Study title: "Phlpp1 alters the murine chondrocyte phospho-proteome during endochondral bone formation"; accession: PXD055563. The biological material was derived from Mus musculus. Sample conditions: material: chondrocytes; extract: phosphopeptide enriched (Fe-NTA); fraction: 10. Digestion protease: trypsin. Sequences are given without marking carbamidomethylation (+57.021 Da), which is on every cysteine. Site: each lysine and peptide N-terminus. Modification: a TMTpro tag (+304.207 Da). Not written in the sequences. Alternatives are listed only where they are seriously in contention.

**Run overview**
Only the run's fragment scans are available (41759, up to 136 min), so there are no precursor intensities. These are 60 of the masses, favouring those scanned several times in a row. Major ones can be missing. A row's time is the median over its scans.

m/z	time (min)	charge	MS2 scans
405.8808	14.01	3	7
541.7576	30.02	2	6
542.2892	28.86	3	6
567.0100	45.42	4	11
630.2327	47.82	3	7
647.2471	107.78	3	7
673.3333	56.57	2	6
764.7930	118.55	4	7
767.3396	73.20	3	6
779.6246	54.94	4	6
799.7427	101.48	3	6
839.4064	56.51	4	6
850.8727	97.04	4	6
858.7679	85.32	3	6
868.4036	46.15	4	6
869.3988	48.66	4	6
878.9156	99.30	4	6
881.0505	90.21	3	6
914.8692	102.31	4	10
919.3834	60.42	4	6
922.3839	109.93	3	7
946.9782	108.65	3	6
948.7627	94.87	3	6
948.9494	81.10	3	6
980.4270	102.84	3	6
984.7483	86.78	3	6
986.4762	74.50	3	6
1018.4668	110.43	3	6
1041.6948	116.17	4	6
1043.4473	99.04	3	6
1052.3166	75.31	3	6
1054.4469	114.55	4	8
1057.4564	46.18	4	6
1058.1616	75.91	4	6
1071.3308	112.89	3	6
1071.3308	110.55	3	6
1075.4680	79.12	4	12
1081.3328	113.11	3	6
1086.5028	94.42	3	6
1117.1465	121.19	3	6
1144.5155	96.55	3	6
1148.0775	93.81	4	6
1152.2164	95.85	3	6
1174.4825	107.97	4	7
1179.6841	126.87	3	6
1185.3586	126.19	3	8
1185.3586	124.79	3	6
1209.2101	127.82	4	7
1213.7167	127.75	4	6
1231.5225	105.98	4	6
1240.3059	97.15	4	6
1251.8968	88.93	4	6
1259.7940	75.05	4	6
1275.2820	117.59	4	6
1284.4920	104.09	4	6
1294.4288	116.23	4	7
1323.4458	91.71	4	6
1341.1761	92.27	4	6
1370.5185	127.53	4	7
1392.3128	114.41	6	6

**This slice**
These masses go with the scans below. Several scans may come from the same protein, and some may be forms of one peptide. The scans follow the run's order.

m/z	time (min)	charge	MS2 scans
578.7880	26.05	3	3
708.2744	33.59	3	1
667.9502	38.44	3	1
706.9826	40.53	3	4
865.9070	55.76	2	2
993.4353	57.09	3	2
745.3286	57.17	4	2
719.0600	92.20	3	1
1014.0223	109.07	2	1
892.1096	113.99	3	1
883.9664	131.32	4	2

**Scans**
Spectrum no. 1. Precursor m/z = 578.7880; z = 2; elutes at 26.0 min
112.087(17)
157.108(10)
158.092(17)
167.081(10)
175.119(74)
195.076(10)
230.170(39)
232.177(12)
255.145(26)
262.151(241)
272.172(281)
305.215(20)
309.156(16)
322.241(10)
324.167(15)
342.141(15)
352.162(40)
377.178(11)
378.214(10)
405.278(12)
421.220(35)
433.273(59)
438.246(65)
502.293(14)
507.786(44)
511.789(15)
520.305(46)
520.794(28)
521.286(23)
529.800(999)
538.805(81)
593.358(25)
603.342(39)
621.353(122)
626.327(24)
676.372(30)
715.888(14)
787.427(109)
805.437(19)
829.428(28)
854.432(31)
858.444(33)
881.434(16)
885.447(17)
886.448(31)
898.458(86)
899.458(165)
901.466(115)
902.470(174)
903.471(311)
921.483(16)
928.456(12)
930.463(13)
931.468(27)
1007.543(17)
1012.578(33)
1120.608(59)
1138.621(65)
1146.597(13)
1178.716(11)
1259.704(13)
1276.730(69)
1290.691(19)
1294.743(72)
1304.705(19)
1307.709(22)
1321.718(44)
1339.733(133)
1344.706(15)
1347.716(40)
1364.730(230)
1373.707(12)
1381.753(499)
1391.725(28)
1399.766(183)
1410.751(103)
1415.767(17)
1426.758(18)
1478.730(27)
Annotated peaks: [(529.800, "precursor-H3PO4(2+)"), (272.172, "y2"), (621.353, "b3"), (787.427, "b5-H3PO4"), (175.119, "y1"), (438.246, "y4-H3PO4"), (433.273, "b1"), (520.305, "b2"), (603.342, "b3-H2O"), (255.145, "y2-NH3"), (593.358, "a3"), (626.327, "y6-H3PO4"), (305.215, "tag ion"), (112.087, "imm(R-NH3)"), (158.092, "y1-NH3"), (502.293, "b2-H2O"), (405.278, "a1"), (157.108, "y1-H2O")]
First choice: QSTPS[Phospho]PR
Confidence: 0.99
Source protein: PALM2-AKAP2 fusion protein (Pakap, O54931)

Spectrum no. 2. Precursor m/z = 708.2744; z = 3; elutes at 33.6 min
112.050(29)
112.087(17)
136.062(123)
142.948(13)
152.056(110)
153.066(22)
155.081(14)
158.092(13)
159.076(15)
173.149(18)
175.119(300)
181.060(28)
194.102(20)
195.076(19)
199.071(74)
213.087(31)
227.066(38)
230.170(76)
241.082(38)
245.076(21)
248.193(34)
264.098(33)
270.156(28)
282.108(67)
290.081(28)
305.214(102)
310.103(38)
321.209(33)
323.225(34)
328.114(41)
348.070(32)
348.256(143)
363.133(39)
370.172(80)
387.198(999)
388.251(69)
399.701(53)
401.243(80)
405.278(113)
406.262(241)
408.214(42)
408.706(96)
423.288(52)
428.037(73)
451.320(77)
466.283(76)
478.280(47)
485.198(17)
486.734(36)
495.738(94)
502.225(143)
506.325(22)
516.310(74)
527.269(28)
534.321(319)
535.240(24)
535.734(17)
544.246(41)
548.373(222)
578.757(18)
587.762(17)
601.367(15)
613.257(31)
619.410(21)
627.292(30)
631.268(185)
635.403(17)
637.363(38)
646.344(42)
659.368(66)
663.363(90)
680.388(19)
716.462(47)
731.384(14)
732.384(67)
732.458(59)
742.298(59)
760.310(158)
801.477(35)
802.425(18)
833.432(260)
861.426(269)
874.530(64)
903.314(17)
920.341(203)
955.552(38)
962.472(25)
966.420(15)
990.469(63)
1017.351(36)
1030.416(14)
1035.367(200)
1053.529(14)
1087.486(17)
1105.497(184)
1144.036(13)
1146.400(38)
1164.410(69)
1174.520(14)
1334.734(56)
Annotated peaks: [(387.198, "y3"), (534.321, "b2"), (175.119, "y1"), (861.426, "b5-H3PO4"), (406.262, "b1"), (920.341, "y7"), (1035.367, "y8"), (631.268, "y5"), (1105.497, "b7-H3PO4"), (760.310, "y6"), (502.225, "y4"), (305.214, "tag ion"), (663.363, "b3"), (370.172, "y3-NH3"), (516.310, "b2-H2O"), (1164.410, "y9"), (732.384, "b4-H3PO4"), (990.469, "b6-H3PO4"), (742.298, "y6-H2O"), (328.114, "internal DPD"), (1146.400, "y9-H2O"), (227.066, "internal ED-H2O"), (1017.351, "y8-H2O"), (613.257, "y5-H2O"), (213.087, "internal DP"), (290.081, "internal CE"), (506.325, "a2"), (245.076, "internal ED"), (194.102, "y3(2+)"), (903.314, "y7-NH3"), (112.087, "imm(R-NH3)"), (485.198, "y4-NH3"), (158.092, "y1-NH3")]
First choice: TQES[Phospho]EEDCEEDPDR
Confidence: 0.99
Source protein: Presenilin-2 (Psen2, Q61144)

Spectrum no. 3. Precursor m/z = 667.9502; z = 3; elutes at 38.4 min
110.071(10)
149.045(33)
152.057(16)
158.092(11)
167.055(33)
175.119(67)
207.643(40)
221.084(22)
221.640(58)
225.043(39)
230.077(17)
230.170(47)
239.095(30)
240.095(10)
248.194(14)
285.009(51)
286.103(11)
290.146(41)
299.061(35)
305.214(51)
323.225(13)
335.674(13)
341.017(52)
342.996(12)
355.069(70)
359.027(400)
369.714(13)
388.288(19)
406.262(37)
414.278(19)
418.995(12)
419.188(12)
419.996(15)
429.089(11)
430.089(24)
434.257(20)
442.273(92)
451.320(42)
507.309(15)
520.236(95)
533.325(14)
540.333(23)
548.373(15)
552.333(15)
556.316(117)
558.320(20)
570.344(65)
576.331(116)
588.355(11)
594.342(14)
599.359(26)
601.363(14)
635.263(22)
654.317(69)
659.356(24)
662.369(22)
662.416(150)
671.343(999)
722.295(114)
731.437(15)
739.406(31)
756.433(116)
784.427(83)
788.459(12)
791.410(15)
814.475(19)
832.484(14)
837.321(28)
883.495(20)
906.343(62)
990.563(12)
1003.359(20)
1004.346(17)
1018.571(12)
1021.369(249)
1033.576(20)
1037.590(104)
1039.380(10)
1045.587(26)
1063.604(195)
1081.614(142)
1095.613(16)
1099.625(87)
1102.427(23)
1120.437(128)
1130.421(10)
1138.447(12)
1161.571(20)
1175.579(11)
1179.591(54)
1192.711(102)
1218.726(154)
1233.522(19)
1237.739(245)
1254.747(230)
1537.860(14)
Annotated peaks: [(671.343, "b3"), (1021.369, "y9-H3PO4"), (1120.437, "y10-H3PO4"), (556.316, "b2"), (756.433, "a4"), (722.295, "y6"), (520.236, "y4"), (442.273, "b1"), (784.427, "b4"), (654.317, "b3-NH3"), (175.119, "y1"), (906.343, "y8-H3PO4"), (221.640, "b1(2+)"), (305.214, "tag ion"), (290.146, "y2"), (837.321, "y7"), (635.263, "y5"), (883.495, "b5"), (414.278, "a1"), (1233.522, "y11-H3PO4"), (419.188, "y3"), (158.092, "y1-NH3"), (110.071, "imm(H)")]
First choice: HNDIVDS[Phospho]DSDTEDR
Confidence: 0.99
Source protein: Nucleolar protein 14 (Nop14, Q8R3N1)

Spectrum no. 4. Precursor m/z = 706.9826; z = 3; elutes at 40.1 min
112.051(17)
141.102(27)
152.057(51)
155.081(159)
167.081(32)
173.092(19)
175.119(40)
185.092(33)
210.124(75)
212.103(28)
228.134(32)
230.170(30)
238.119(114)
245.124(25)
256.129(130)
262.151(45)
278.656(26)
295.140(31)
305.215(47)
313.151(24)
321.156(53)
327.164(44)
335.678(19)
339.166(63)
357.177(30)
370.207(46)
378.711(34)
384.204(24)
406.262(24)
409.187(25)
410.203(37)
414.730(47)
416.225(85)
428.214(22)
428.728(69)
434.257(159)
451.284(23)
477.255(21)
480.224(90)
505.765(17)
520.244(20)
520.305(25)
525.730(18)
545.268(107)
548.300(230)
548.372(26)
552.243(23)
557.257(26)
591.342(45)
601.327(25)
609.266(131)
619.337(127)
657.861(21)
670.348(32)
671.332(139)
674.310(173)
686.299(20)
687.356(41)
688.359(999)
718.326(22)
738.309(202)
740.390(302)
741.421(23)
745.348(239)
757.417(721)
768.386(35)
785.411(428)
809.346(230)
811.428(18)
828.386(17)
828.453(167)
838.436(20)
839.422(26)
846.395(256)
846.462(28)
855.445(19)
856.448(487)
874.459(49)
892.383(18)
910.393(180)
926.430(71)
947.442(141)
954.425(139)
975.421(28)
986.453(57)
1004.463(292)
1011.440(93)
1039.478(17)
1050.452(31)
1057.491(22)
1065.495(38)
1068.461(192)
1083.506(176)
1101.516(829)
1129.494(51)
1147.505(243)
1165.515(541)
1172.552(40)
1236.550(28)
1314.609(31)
Annotated peaks: [(688.359, "b4-H3PO4"), (1101.516, "y11-CH4SO"), (1165.515, "y11"), (856.448, "b6-H3PO4"), (785.411, "b5-H3PO4"), (1004.463, "y10-CH4SO"), (846.395, "y8-CH4SO"), (1147.505, "y11-H2O"), (745.348, "y7-CH4SO"), (809.346, "y7"), (548.300, "b2"), (738.309, "y6"), (1068.461, "y10"), (910.393, "y8"), (674.310, "y6-CH4SO"), (434.257, "b1"), (155.081, "internal PG"), (947.442, "y9-CH4SO"), (954.425, "b6"), (609.266, "y5"), (256.129, "internal PGT"), (619.337, "b3"), (238.119, "internal PGT-H2O"), (545.268, "y5-CH4SO"), (1011.440, "y9"), (480.224, "y4"), (416.225, "y4-CH4SO"), (926.430, "a6"), (305.215, "tag ion"), (591.342, "a3"), (262.151, "y2"), (327.164, "internal APGT"), (1172.552, "y12-CH4SO"), (175.119, "y1"), (1050.452, "y10-H2O"), (357.177, "internal PGTT"), (1236.550, "y12"), (557.257, "internal PGTTAE"), (245.124, "y2-NH3"), (520.305, "a2"), (601.327, "b3-H2O"), (409.187, "y3"), (406.262, "a1"), (428.214, "internal PGTTA"), (173.092, "internal TA"), (525.730, "y10-H2O(2+)"), (892.383, "y8-H2O")]
First choice: ENAS[Phospho]PAPGTTAEEAM[Oxidation]SR
Confidence: 0.99
Source protein: Large proline-rich protein BAG6 (Bag6, Q9Z1R2)

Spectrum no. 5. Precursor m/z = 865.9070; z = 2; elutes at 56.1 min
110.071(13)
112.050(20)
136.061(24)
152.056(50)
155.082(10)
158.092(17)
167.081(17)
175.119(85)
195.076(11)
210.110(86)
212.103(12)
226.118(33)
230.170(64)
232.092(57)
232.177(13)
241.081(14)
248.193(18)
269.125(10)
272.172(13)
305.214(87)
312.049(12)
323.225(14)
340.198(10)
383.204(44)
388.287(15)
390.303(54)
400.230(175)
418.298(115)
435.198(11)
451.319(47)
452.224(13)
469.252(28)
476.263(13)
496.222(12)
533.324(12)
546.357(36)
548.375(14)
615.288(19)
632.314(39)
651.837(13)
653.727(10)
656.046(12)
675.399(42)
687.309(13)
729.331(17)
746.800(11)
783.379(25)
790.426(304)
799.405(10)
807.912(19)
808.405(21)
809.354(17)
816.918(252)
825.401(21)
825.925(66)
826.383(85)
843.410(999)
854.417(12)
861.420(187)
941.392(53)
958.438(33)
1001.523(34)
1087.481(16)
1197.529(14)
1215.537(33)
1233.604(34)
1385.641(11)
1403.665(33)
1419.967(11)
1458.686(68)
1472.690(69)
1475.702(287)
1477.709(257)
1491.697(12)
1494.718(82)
Annotated peaks: [(843.410, "y7-H3PO4"), (790.426, "b4"), (816.918, "precursor-H3PO4(2+)"), (400.230, "y3"), (418.298, "b1"), (305.214, "tag ion"), (175.119, "y1"), (390.303, "a1"), (941.392, "y7"), (383.204, "y3-NH3"), (675.399, "b3"), (632.314, "y5-H3PO4"), (546.357, "b2"), (1233.604, "b8-H3PO4"), (1001.523, "b6"), (1215.537, "y10-H3PO4"), (958.438, "y8-H3PO4"), (226.118, "internal PQ"), (469.252, "y4-H3PO4"), (158.092, "y1-NH3"), (1087.481, "y9-H3PO4"), (212.103, "internal PN")]
First choice: LQEDPNYS[Phospho]PQR
Confidence: 0.99
Source protein: Large proline-rich protein BAG6 (Bag6, Q9Z1R2)

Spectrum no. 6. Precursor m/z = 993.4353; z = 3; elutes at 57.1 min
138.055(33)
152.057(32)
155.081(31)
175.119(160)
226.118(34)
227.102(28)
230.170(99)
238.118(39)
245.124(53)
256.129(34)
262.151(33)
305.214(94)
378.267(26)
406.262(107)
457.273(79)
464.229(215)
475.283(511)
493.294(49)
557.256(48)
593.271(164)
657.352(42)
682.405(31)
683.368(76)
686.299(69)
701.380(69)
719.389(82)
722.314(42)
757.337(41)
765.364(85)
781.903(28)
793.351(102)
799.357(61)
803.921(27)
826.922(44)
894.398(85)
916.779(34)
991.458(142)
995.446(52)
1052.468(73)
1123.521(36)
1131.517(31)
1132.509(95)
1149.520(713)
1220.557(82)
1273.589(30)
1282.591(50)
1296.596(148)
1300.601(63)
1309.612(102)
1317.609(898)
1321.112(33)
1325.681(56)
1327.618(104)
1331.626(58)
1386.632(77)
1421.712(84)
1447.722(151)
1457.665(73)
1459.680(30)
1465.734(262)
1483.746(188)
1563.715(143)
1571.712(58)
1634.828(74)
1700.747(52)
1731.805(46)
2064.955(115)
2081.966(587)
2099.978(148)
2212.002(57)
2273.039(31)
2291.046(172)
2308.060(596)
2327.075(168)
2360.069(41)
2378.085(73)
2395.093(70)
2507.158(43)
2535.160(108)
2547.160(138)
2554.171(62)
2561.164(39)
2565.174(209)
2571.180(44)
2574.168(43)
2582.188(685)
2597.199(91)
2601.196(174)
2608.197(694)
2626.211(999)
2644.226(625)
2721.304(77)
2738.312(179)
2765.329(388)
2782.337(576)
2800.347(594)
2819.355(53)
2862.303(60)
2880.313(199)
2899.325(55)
Annotated peaks: [(1317.609, "y13"), (1149.520, "y11"), (2308.060, "y22-H3PO4"), (2081.966, "y20-H3PO4"), (475.283, "b2-H3PO4"), (464.229, "y4"), (593.271, "y5"), (175.119, "y1"), (1563.715, "b11-H3PO4"), (406.262, "b1"), (793.351, "y7"), (1309.612, "b8"), (305.214, "tag ion"), (894.398, "y8"), (1220.557, "y12"), (1386.632, "y14-H3PO4"), (1457.665, "y15-H3PO4"), (1052.468, "y10"), (701.380, "b4-H3PO4"), (799.357, "b4"), (1571.712, "y16-H3PO4"), (1325.681, "b9-H3PO4"), (245.124, "y2-NH3"), (1700.747, "y17-H3PO4"), (995.446, "y9"), (557.256, "internal PGTTAE"), (1731.805, "b13-H3PO4"), (722.314, "y6"), (238.118, "internal PGT-H2O"), (256.129, "internal PGT"), (226.118, "internal APG"), (262.151, "y2"), (1131.517, "y11-H2O"), (378.267, "a1")]
First choice: TS[Phospho]PEPQRENAS[Phospho]PAPGTTAEEAMSR
Confidence: 0.99
Source protein: Large proline-rich protein BAG6 (Bag6, Q9Z1R2)

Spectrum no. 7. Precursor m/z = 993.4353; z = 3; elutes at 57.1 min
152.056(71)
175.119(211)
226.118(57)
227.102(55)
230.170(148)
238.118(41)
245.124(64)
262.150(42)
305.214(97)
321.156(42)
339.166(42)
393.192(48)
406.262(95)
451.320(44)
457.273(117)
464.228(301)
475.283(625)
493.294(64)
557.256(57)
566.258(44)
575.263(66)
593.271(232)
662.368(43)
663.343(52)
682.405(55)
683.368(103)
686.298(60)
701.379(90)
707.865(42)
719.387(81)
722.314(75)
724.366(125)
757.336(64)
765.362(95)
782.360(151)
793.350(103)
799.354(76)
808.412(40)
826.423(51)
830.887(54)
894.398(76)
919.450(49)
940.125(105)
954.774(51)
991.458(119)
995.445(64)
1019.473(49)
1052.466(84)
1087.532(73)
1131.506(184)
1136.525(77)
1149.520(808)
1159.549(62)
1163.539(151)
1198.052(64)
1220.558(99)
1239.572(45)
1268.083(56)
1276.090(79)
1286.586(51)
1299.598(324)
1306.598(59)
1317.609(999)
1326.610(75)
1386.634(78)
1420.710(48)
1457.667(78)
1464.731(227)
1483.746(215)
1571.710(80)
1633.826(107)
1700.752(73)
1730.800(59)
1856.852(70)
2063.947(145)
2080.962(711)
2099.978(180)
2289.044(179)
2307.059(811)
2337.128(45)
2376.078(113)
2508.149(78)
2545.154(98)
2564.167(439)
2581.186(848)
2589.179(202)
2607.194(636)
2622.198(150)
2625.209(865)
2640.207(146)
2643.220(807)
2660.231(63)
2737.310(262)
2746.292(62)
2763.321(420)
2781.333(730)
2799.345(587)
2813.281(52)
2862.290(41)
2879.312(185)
Same precursor as scan 6 and at about the same time. Shared peaks include scan 6's y6, y7, y8, y9, y10, y11, y12 and y13.
Annotated peaks: [(1317.609, "y13"), (1149.520, "y11"), (475.283, "b2-H3PO4"), (1299.598, "y13-H2O"), (464.228, "y4"), (593.271, "y5"), (175.119, "y1"), (1131.506, "y11-H2O"), (1163.539, "b7-NH3"), (782.360, "b11-H3PO4(2+)"), (793.350, "y7"), (1220.558, "y12"), (305.214, "tag ion"), (406.262, "b1"), (701.379, "b4-H3PO4"), (1052.466, "y10"), (1571.710, "y16-H3PO4"), (1386.634, "y14-H3PO4"), (1457.667, "y15-H3PO4"), (894.398, "y8"), (799.354, "b4"), (722.314, "y6"), (1700.752, "y17-H3PO4"), (1856.852, "y18-H3PO4"), (575.263, "y11(2+)"), (245.124, "y2-NH3"), (995.445, "y9"), (226.118, "internal APG"), (557.256, "internal PGTTAE"), (830.887, "b12-H3PO4(2+)"), (663.343, "b9-H3PO4(2+)"), (393.192, "y3"), (566.258, "y11-H2O(2+)"), (262.150, "y2")]
First choice: TS[Phospho]PEPQRENAS[Phospho]PAPGTTAEEAMSR
Confidence: 0.95
Source protein: Large proline-rich protein BAG6 (Bag6, Q9Z1R2)

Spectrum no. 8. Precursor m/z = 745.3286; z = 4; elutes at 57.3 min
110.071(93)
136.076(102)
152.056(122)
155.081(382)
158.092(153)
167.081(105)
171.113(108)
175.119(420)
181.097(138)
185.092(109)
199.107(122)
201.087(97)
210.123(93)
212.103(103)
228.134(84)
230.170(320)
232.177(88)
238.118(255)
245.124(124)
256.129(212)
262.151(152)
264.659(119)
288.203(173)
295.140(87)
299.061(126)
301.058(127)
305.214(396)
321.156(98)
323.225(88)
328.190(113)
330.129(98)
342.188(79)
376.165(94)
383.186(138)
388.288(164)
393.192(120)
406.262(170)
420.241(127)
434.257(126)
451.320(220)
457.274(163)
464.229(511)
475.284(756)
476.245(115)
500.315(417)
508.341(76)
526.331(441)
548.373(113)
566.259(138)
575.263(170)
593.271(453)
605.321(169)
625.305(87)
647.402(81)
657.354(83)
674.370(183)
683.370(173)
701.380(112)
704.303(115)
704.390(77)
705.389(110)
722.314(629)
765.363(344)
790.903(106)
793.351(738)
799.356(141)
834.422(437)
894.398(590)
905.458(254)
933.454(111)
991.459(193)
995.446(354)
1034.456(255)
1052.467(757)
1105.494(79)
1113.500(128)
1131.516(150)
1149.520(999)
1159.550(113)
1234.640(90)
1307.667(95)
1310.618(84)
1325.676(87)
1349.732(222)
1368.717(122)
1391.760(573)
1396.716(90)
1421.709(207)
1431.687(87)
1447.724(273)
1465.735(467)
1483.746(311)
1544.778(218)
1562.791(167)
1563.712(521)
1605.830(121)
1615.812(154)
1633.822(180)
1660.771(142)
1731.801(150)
Same neutral mass as scan 6, at another charge and at about the same time. The peaks in common include scan 6's y4, y5, y6, y7, y8, y9, y10 and y11.
Annotated peaks: [(1149.520, "y11"), (1052.467, "y10"), (475.284, "b2-H3PO4"), (793.351, "y7"), (722.314, "y6"), (894.398, "y8"), (1563.712, "b11-H3PO4"), (464.229, "y4"), (593.271, "y5"), (175.119, "y1"), (305.214, "tag ion"), (155.081, "internal PG"), (995.446, "y9"), (238.118, "internal PGT-H2O"), (1034.456, "y10-H2O"), (256.129, "internal PGT"), (406.262, "b1"), (575.263, "y11(2+)"), (158.092, "y1-NH3"), (262.151, "y2"), (1131.516, "y11-H2O"), (1731.801, "b13-H3PO4"), (1660.771, "b12-H3PO4"), (799.356, "b4"), (566.259, "y11-H2O(2+)"), (245.124, "y2-NH3"), (393.192, "y3"), (704.303, "y6-H2O"), (701.380, "b4-H3PO4"), (330.129, "internal AEE"), (201.087, "internal AE"), (376.165, "y3-NH3"), (1396.716, "b10-H3PO4"), (1325.676, "b9-H3PO4"), (625.305, "internal PQREN")]
First choice: TS[Phospho]PEPQRENAS[Phospho]PAPGTTAEEAMSR
Confidence: 0.98
Source protein: Large proline-rich protein BAG6 (Bag6, Q9Z1R2)

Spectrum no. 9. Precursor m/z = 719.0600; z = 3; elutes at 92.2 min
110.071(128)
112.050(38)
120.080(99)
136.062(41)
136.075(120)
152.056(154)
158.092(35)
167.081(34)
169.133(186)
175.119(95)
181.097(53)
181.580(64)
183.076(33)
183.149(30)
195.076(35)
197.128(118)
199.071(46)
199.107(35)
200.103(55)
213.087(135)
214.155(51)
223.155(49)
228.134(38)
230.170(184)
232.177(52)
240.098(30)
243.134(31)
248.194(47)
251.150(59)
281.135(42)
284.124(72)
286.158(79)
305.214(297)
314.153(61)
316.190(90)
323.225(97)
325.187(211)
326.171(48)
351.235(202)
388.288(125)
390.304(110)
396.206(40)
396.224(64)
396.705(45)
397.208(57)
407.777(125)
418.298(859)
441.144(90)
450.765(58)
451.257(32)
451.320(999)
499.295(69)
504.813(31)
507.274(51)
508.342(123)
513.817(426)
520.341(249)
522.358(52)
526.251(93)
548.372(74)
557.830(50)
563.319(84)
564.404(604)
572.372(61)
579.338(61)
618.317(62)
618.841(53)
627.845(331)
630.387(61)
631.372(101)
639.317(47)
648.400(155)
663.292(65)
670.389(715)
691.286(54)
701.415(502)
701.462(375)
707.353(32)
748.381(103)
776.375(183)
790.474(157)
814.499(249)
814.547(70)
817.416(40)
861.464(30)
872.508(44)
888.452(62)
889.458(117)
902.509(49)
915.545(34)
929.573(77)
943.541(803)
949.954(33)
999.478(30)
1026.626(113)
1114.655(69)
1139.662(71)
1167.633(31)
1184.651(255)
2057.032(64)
Annotated peaks: [(451.320, "y1"), (418.298, "b1"), (943.541, "b6"), (701.415, "b4"), (305.214, "tag ion"), (520.341, "y2-H3PO4"), (814.499, "b5"), (325.187, "internal PVQ"), (790.474, "y5-H3PO4"), (648.400, "y3-H3PO4"), (390.304, "a1"), (526.251, "internal PGELE"), (284.124, "internal PGE"), (1139.662, "b8"), (1114.655, "y8-H3PO4"), (396.224, "internal PVQA"), (888.452, "y5"), (618.317, "y2"), (572.372, "b3"), (397.208, "internal PGEL"), (557.830, "y8-H3PO4(2+)"), (326.171, "internal EPV"), (817.416, "y4"), (915.545, "a6"), (999.478, "y6-NH3")]
First choice: LPGELEPVQAAQS[Phospho]K
Confidence: 0.99
Source protein: Eukaryotic translation initiation factor 3 subunit G (Eif3g, Q9Z1D1)

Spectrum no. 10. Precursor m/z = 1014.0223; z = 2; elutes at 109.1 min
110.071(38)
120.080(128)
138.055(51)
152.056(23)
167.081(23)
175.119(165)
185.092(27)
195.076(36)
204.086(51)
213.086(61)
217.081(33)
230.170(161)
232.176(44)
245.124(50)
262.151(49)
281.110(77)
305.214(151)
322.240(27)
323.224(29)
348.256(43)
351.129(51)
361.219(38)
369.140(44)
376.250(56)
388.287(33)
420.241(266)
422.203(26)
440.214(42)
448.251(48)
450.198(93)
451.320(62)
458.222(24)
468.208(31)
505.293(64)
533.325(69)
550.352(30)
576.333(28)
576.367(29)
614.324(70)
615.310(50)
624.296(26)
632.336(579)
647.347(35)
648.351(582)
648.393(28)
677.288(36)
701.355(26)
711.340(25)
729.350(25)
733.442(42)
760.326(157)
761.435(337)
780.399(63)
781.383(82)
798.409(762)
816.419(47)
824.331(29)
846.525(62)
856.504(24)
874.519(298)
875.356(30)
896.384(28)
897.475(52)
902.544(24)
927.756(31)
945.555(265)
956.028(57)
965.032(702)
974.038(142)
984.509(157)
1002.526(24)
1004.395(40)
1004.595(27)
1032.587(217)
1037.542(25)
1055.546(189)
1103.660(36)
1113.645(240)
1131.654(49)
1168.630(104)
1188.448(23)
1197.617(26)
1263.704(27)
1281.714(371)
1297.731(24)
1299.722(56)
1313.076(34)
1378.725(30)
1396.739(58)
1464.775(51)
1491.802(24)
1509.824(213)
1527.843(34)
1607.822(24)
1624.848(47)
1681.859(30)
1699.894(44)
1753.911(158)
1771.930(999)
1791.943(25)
Annotated peaks: [(798.409, "y8-H3PO4"), (965.032, "precursor-H3PO4(2+)"), (648.351, "b3"), (632.336, "y6"), (1281.714, "y13-H3PO4"), (761.435, "b4"), (874.519, "b5"), (420.241, "b1"), (945.555, "b6"), (1113.645, "b8-H2O"), (1032.587, "b7"), (1509.824, "y15-H3PO4"), (1055.546, "y11-H3PO4"), (175.119, "y1"), (984.509, "y10-H3PO4"), (305.214, "tag ion"), (1168.630, "y12-H3PO4"), (614.324, "y6-H2O"), (533.325, "b2"), (846.525, "a5"), (1396.739, "y14-H3PO4"), (897.475, "y9-H3PO4"), (245.124, "y2-NH3"), (615.310, "y6-NH3"), (262.151, "y2"), (1131.654, "b8"), (448.251, "y4"), (733.442, "a4"), (361.219, "y3"), (1103.660, "a8"), (896.384, "y8"), (185.092, "internal PS"), (1004.595, "a7"), (701.355, "y7-H3PO4"), (856.504, "b5-H2O"), (458.222, "internal PSSVS"), (1297.731, "b10-H3PO4"), (167.081, "internal PS-H2O")]
First choice: DLDLLASVPS[Phospho]PSSVSR
Confidence: 0.99
Source protein: Stromal membrane-associated protein 2 (Smap2, Q7TN29)

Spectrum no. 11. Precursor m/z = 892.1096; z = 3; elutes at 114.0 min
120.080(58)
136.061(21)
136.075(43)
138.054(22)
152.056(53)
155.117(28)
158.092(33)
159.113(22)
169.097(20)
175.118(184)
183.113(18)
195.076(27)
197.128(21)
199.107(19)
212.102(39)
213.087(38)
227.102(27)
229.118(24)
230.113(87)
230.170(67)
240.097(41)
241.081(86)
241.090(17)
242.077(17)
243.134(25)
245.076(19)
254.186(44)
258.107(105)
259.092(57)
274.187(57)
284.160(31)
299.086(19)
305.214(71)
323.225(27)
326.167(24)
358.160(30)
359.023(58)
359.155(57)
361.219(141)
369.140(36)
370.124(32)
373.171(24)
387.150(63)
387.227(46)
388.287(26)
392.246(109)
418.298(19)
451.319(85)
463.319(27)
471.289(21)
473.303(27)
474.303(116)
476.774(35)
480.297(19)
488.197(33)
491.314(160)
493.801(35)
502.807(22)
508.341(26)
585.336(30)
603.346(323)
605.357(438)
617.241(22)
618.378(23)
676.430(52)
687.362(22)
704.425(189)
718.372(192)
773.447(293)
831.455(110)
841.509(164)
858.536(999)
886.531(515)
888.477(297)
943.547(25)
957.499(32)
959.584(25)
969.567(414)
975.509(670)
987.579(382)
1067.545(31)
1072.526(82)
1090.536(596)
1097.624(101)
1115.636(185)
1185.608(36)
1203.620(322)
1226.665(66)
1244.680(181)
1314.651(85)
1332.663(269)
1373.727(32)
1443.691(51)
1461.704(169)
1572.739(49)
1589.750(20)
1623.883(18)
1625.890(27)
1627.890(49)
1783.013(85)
Annotated peaks: [(975.509, "y9"), (1090.536, "y10"), (886.531, "b6-H3PO4"), (605.357, "b3"), (987.579, "b7-H3PO4"), (603.346, "y5"), (1203.620, "y11"), (888.477, "y8"), (773.447, "b5-H3PO4"), (1332.663, "y12"), (718.372, "y6"), (704.425, "b4"), (1115.636, "b8-H3PO4"), (175.118, "y1"), (1244.680, "b9-H3PO4"), (1461.704, "y13"), (491.314, "b2"), (361.219, "y3"), (474.303, "y4"), (831.455, "y7"), (392.246, "b1"), (258.107, "internal QE"), (230.113, "internal TQ"), (241.081, "internal EE-H2O"), (1314.651, "y12-H2O"), (1072.526, "y10-H2O"), (305.214, "tag ion"), (387.150, "internal QEE"), (259.092, "internal EE"), (274.187, "y2"), (359.155, "internal TQE"), (676.430, "a4"), (1443.691, "y13-H2O"), (1572.739, "y14-NH3"), (240.097, "internal QE-H2O"), (212.102, "internal TQ-H2O"), (1185.608, "y11-H2O"), (369.140, "internal QEE-H2O"), (488.197, "internal TQEE"), (158.092, "y1-NH3"), (957.499, "y9-H2O"), (1373.727, "b10-H3PO4"), (1067.545, "b7-H2O"), (358.160, "internal ELD"), (585.336, "y5-H2O"), (473.303, "b2-H2O"), (463.319, "a2"), (243.134, "internal EL"), (373.171, "internal LDSG"), (229.118, "internal LD"), (1589.750, "y14"), (245.076, "internal DE")]
First choice: SVNVS[Phospho]LTQEELDSGLDELSVR
Confidence: 0.99
Source protein: PALM2-AKAP2 fusion protein (Pakap, O54931)

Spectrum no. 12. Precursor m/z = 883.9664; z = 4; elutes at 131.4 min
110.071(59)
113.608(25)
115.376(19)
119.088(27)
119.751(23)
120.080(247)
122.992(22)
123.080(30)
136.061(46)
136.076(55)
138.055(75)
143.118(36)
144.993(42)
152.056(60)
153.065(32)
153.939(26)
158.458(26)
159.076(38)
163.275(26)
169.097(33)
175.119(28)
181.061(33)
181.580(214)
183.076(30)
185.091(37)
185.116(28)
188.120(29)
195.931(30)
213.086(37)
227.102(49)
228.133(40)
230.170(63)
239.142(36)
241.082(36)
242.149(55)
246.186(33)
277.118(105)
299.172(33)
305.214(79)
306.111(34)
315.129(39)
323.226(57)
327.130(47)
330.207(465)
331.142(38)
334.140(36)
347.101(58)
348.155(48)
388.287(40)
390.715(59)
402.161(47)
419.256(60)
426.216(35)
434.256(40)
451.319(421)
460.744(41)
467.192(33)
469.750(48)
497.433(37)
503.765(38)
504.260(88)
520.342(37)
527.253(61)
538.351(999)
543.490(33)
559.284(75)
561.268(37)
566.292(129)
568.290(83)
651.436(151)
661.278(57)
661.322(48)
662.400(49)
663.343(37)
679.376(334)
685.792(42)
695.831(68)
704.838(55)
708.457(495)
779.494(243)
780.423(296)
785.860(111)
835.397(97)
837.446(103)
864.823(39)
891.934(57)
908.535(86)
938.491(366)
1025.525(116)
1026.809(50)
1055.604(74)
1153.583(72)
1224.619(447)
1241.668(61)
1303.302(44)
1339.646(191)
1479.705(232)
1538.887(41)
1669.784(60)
Annotated peaks: no ion series assigned
First choice: no peptide assigned

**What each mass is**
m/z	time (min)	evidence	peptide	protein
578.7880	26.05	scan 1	QSTPS[Phospho]PR	Pakap
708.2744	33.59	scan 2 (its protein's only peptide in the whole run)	TQES[Phospho]EEDCEEDPDR	Psen2 (rests on one peptide)
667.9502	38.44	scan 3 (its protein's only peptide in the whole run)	HNDIVDS[Phospho]DSDTEDR	Nop14 (rests on one peptide)
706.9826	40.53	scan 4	ENAS[Phospho]PAPGTTAEEAM[Oxidation]SR	Bag6
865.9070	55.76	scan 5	LQEDPNYS[Phospho]PQR	Bag6
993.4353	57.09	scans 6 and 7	TS[Phospho]PEPQRENAS[Phospho]PAPGTTAEEAMSR	Bag6
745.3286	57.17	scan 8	TS[Phospho]PEPQRENAS[Phospho]PAPGTTAEEAMSR	Bag6
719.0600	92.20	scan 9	LPGELEPVQAAQS[Phospho]K	Eif3g
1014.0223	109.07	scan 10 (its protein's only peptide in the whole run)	DLDLLASVPS[Phospho]PSSVSR	Smap2 (rests on one peptide)
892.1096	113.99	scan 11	SVNVS[Phospho]LTQEELDSGLDELSVR	Pakap
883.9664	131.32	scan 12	unknown	-

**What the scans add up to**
- Scans 1 and 11: 2 peptides of PALM2-AKAP2 fusion protein (Pakap, O54931). These scans cover residues 678-698 and 960-966 of its 1089 residues.
- Scans 4, 5, 6, 7 and 8: 3 peptides of Large proline-rich protein BAG6 (Bag6, Q9Z1R2). These scans cover residues 985-1008 and 1132-1142 of its 1154 residues.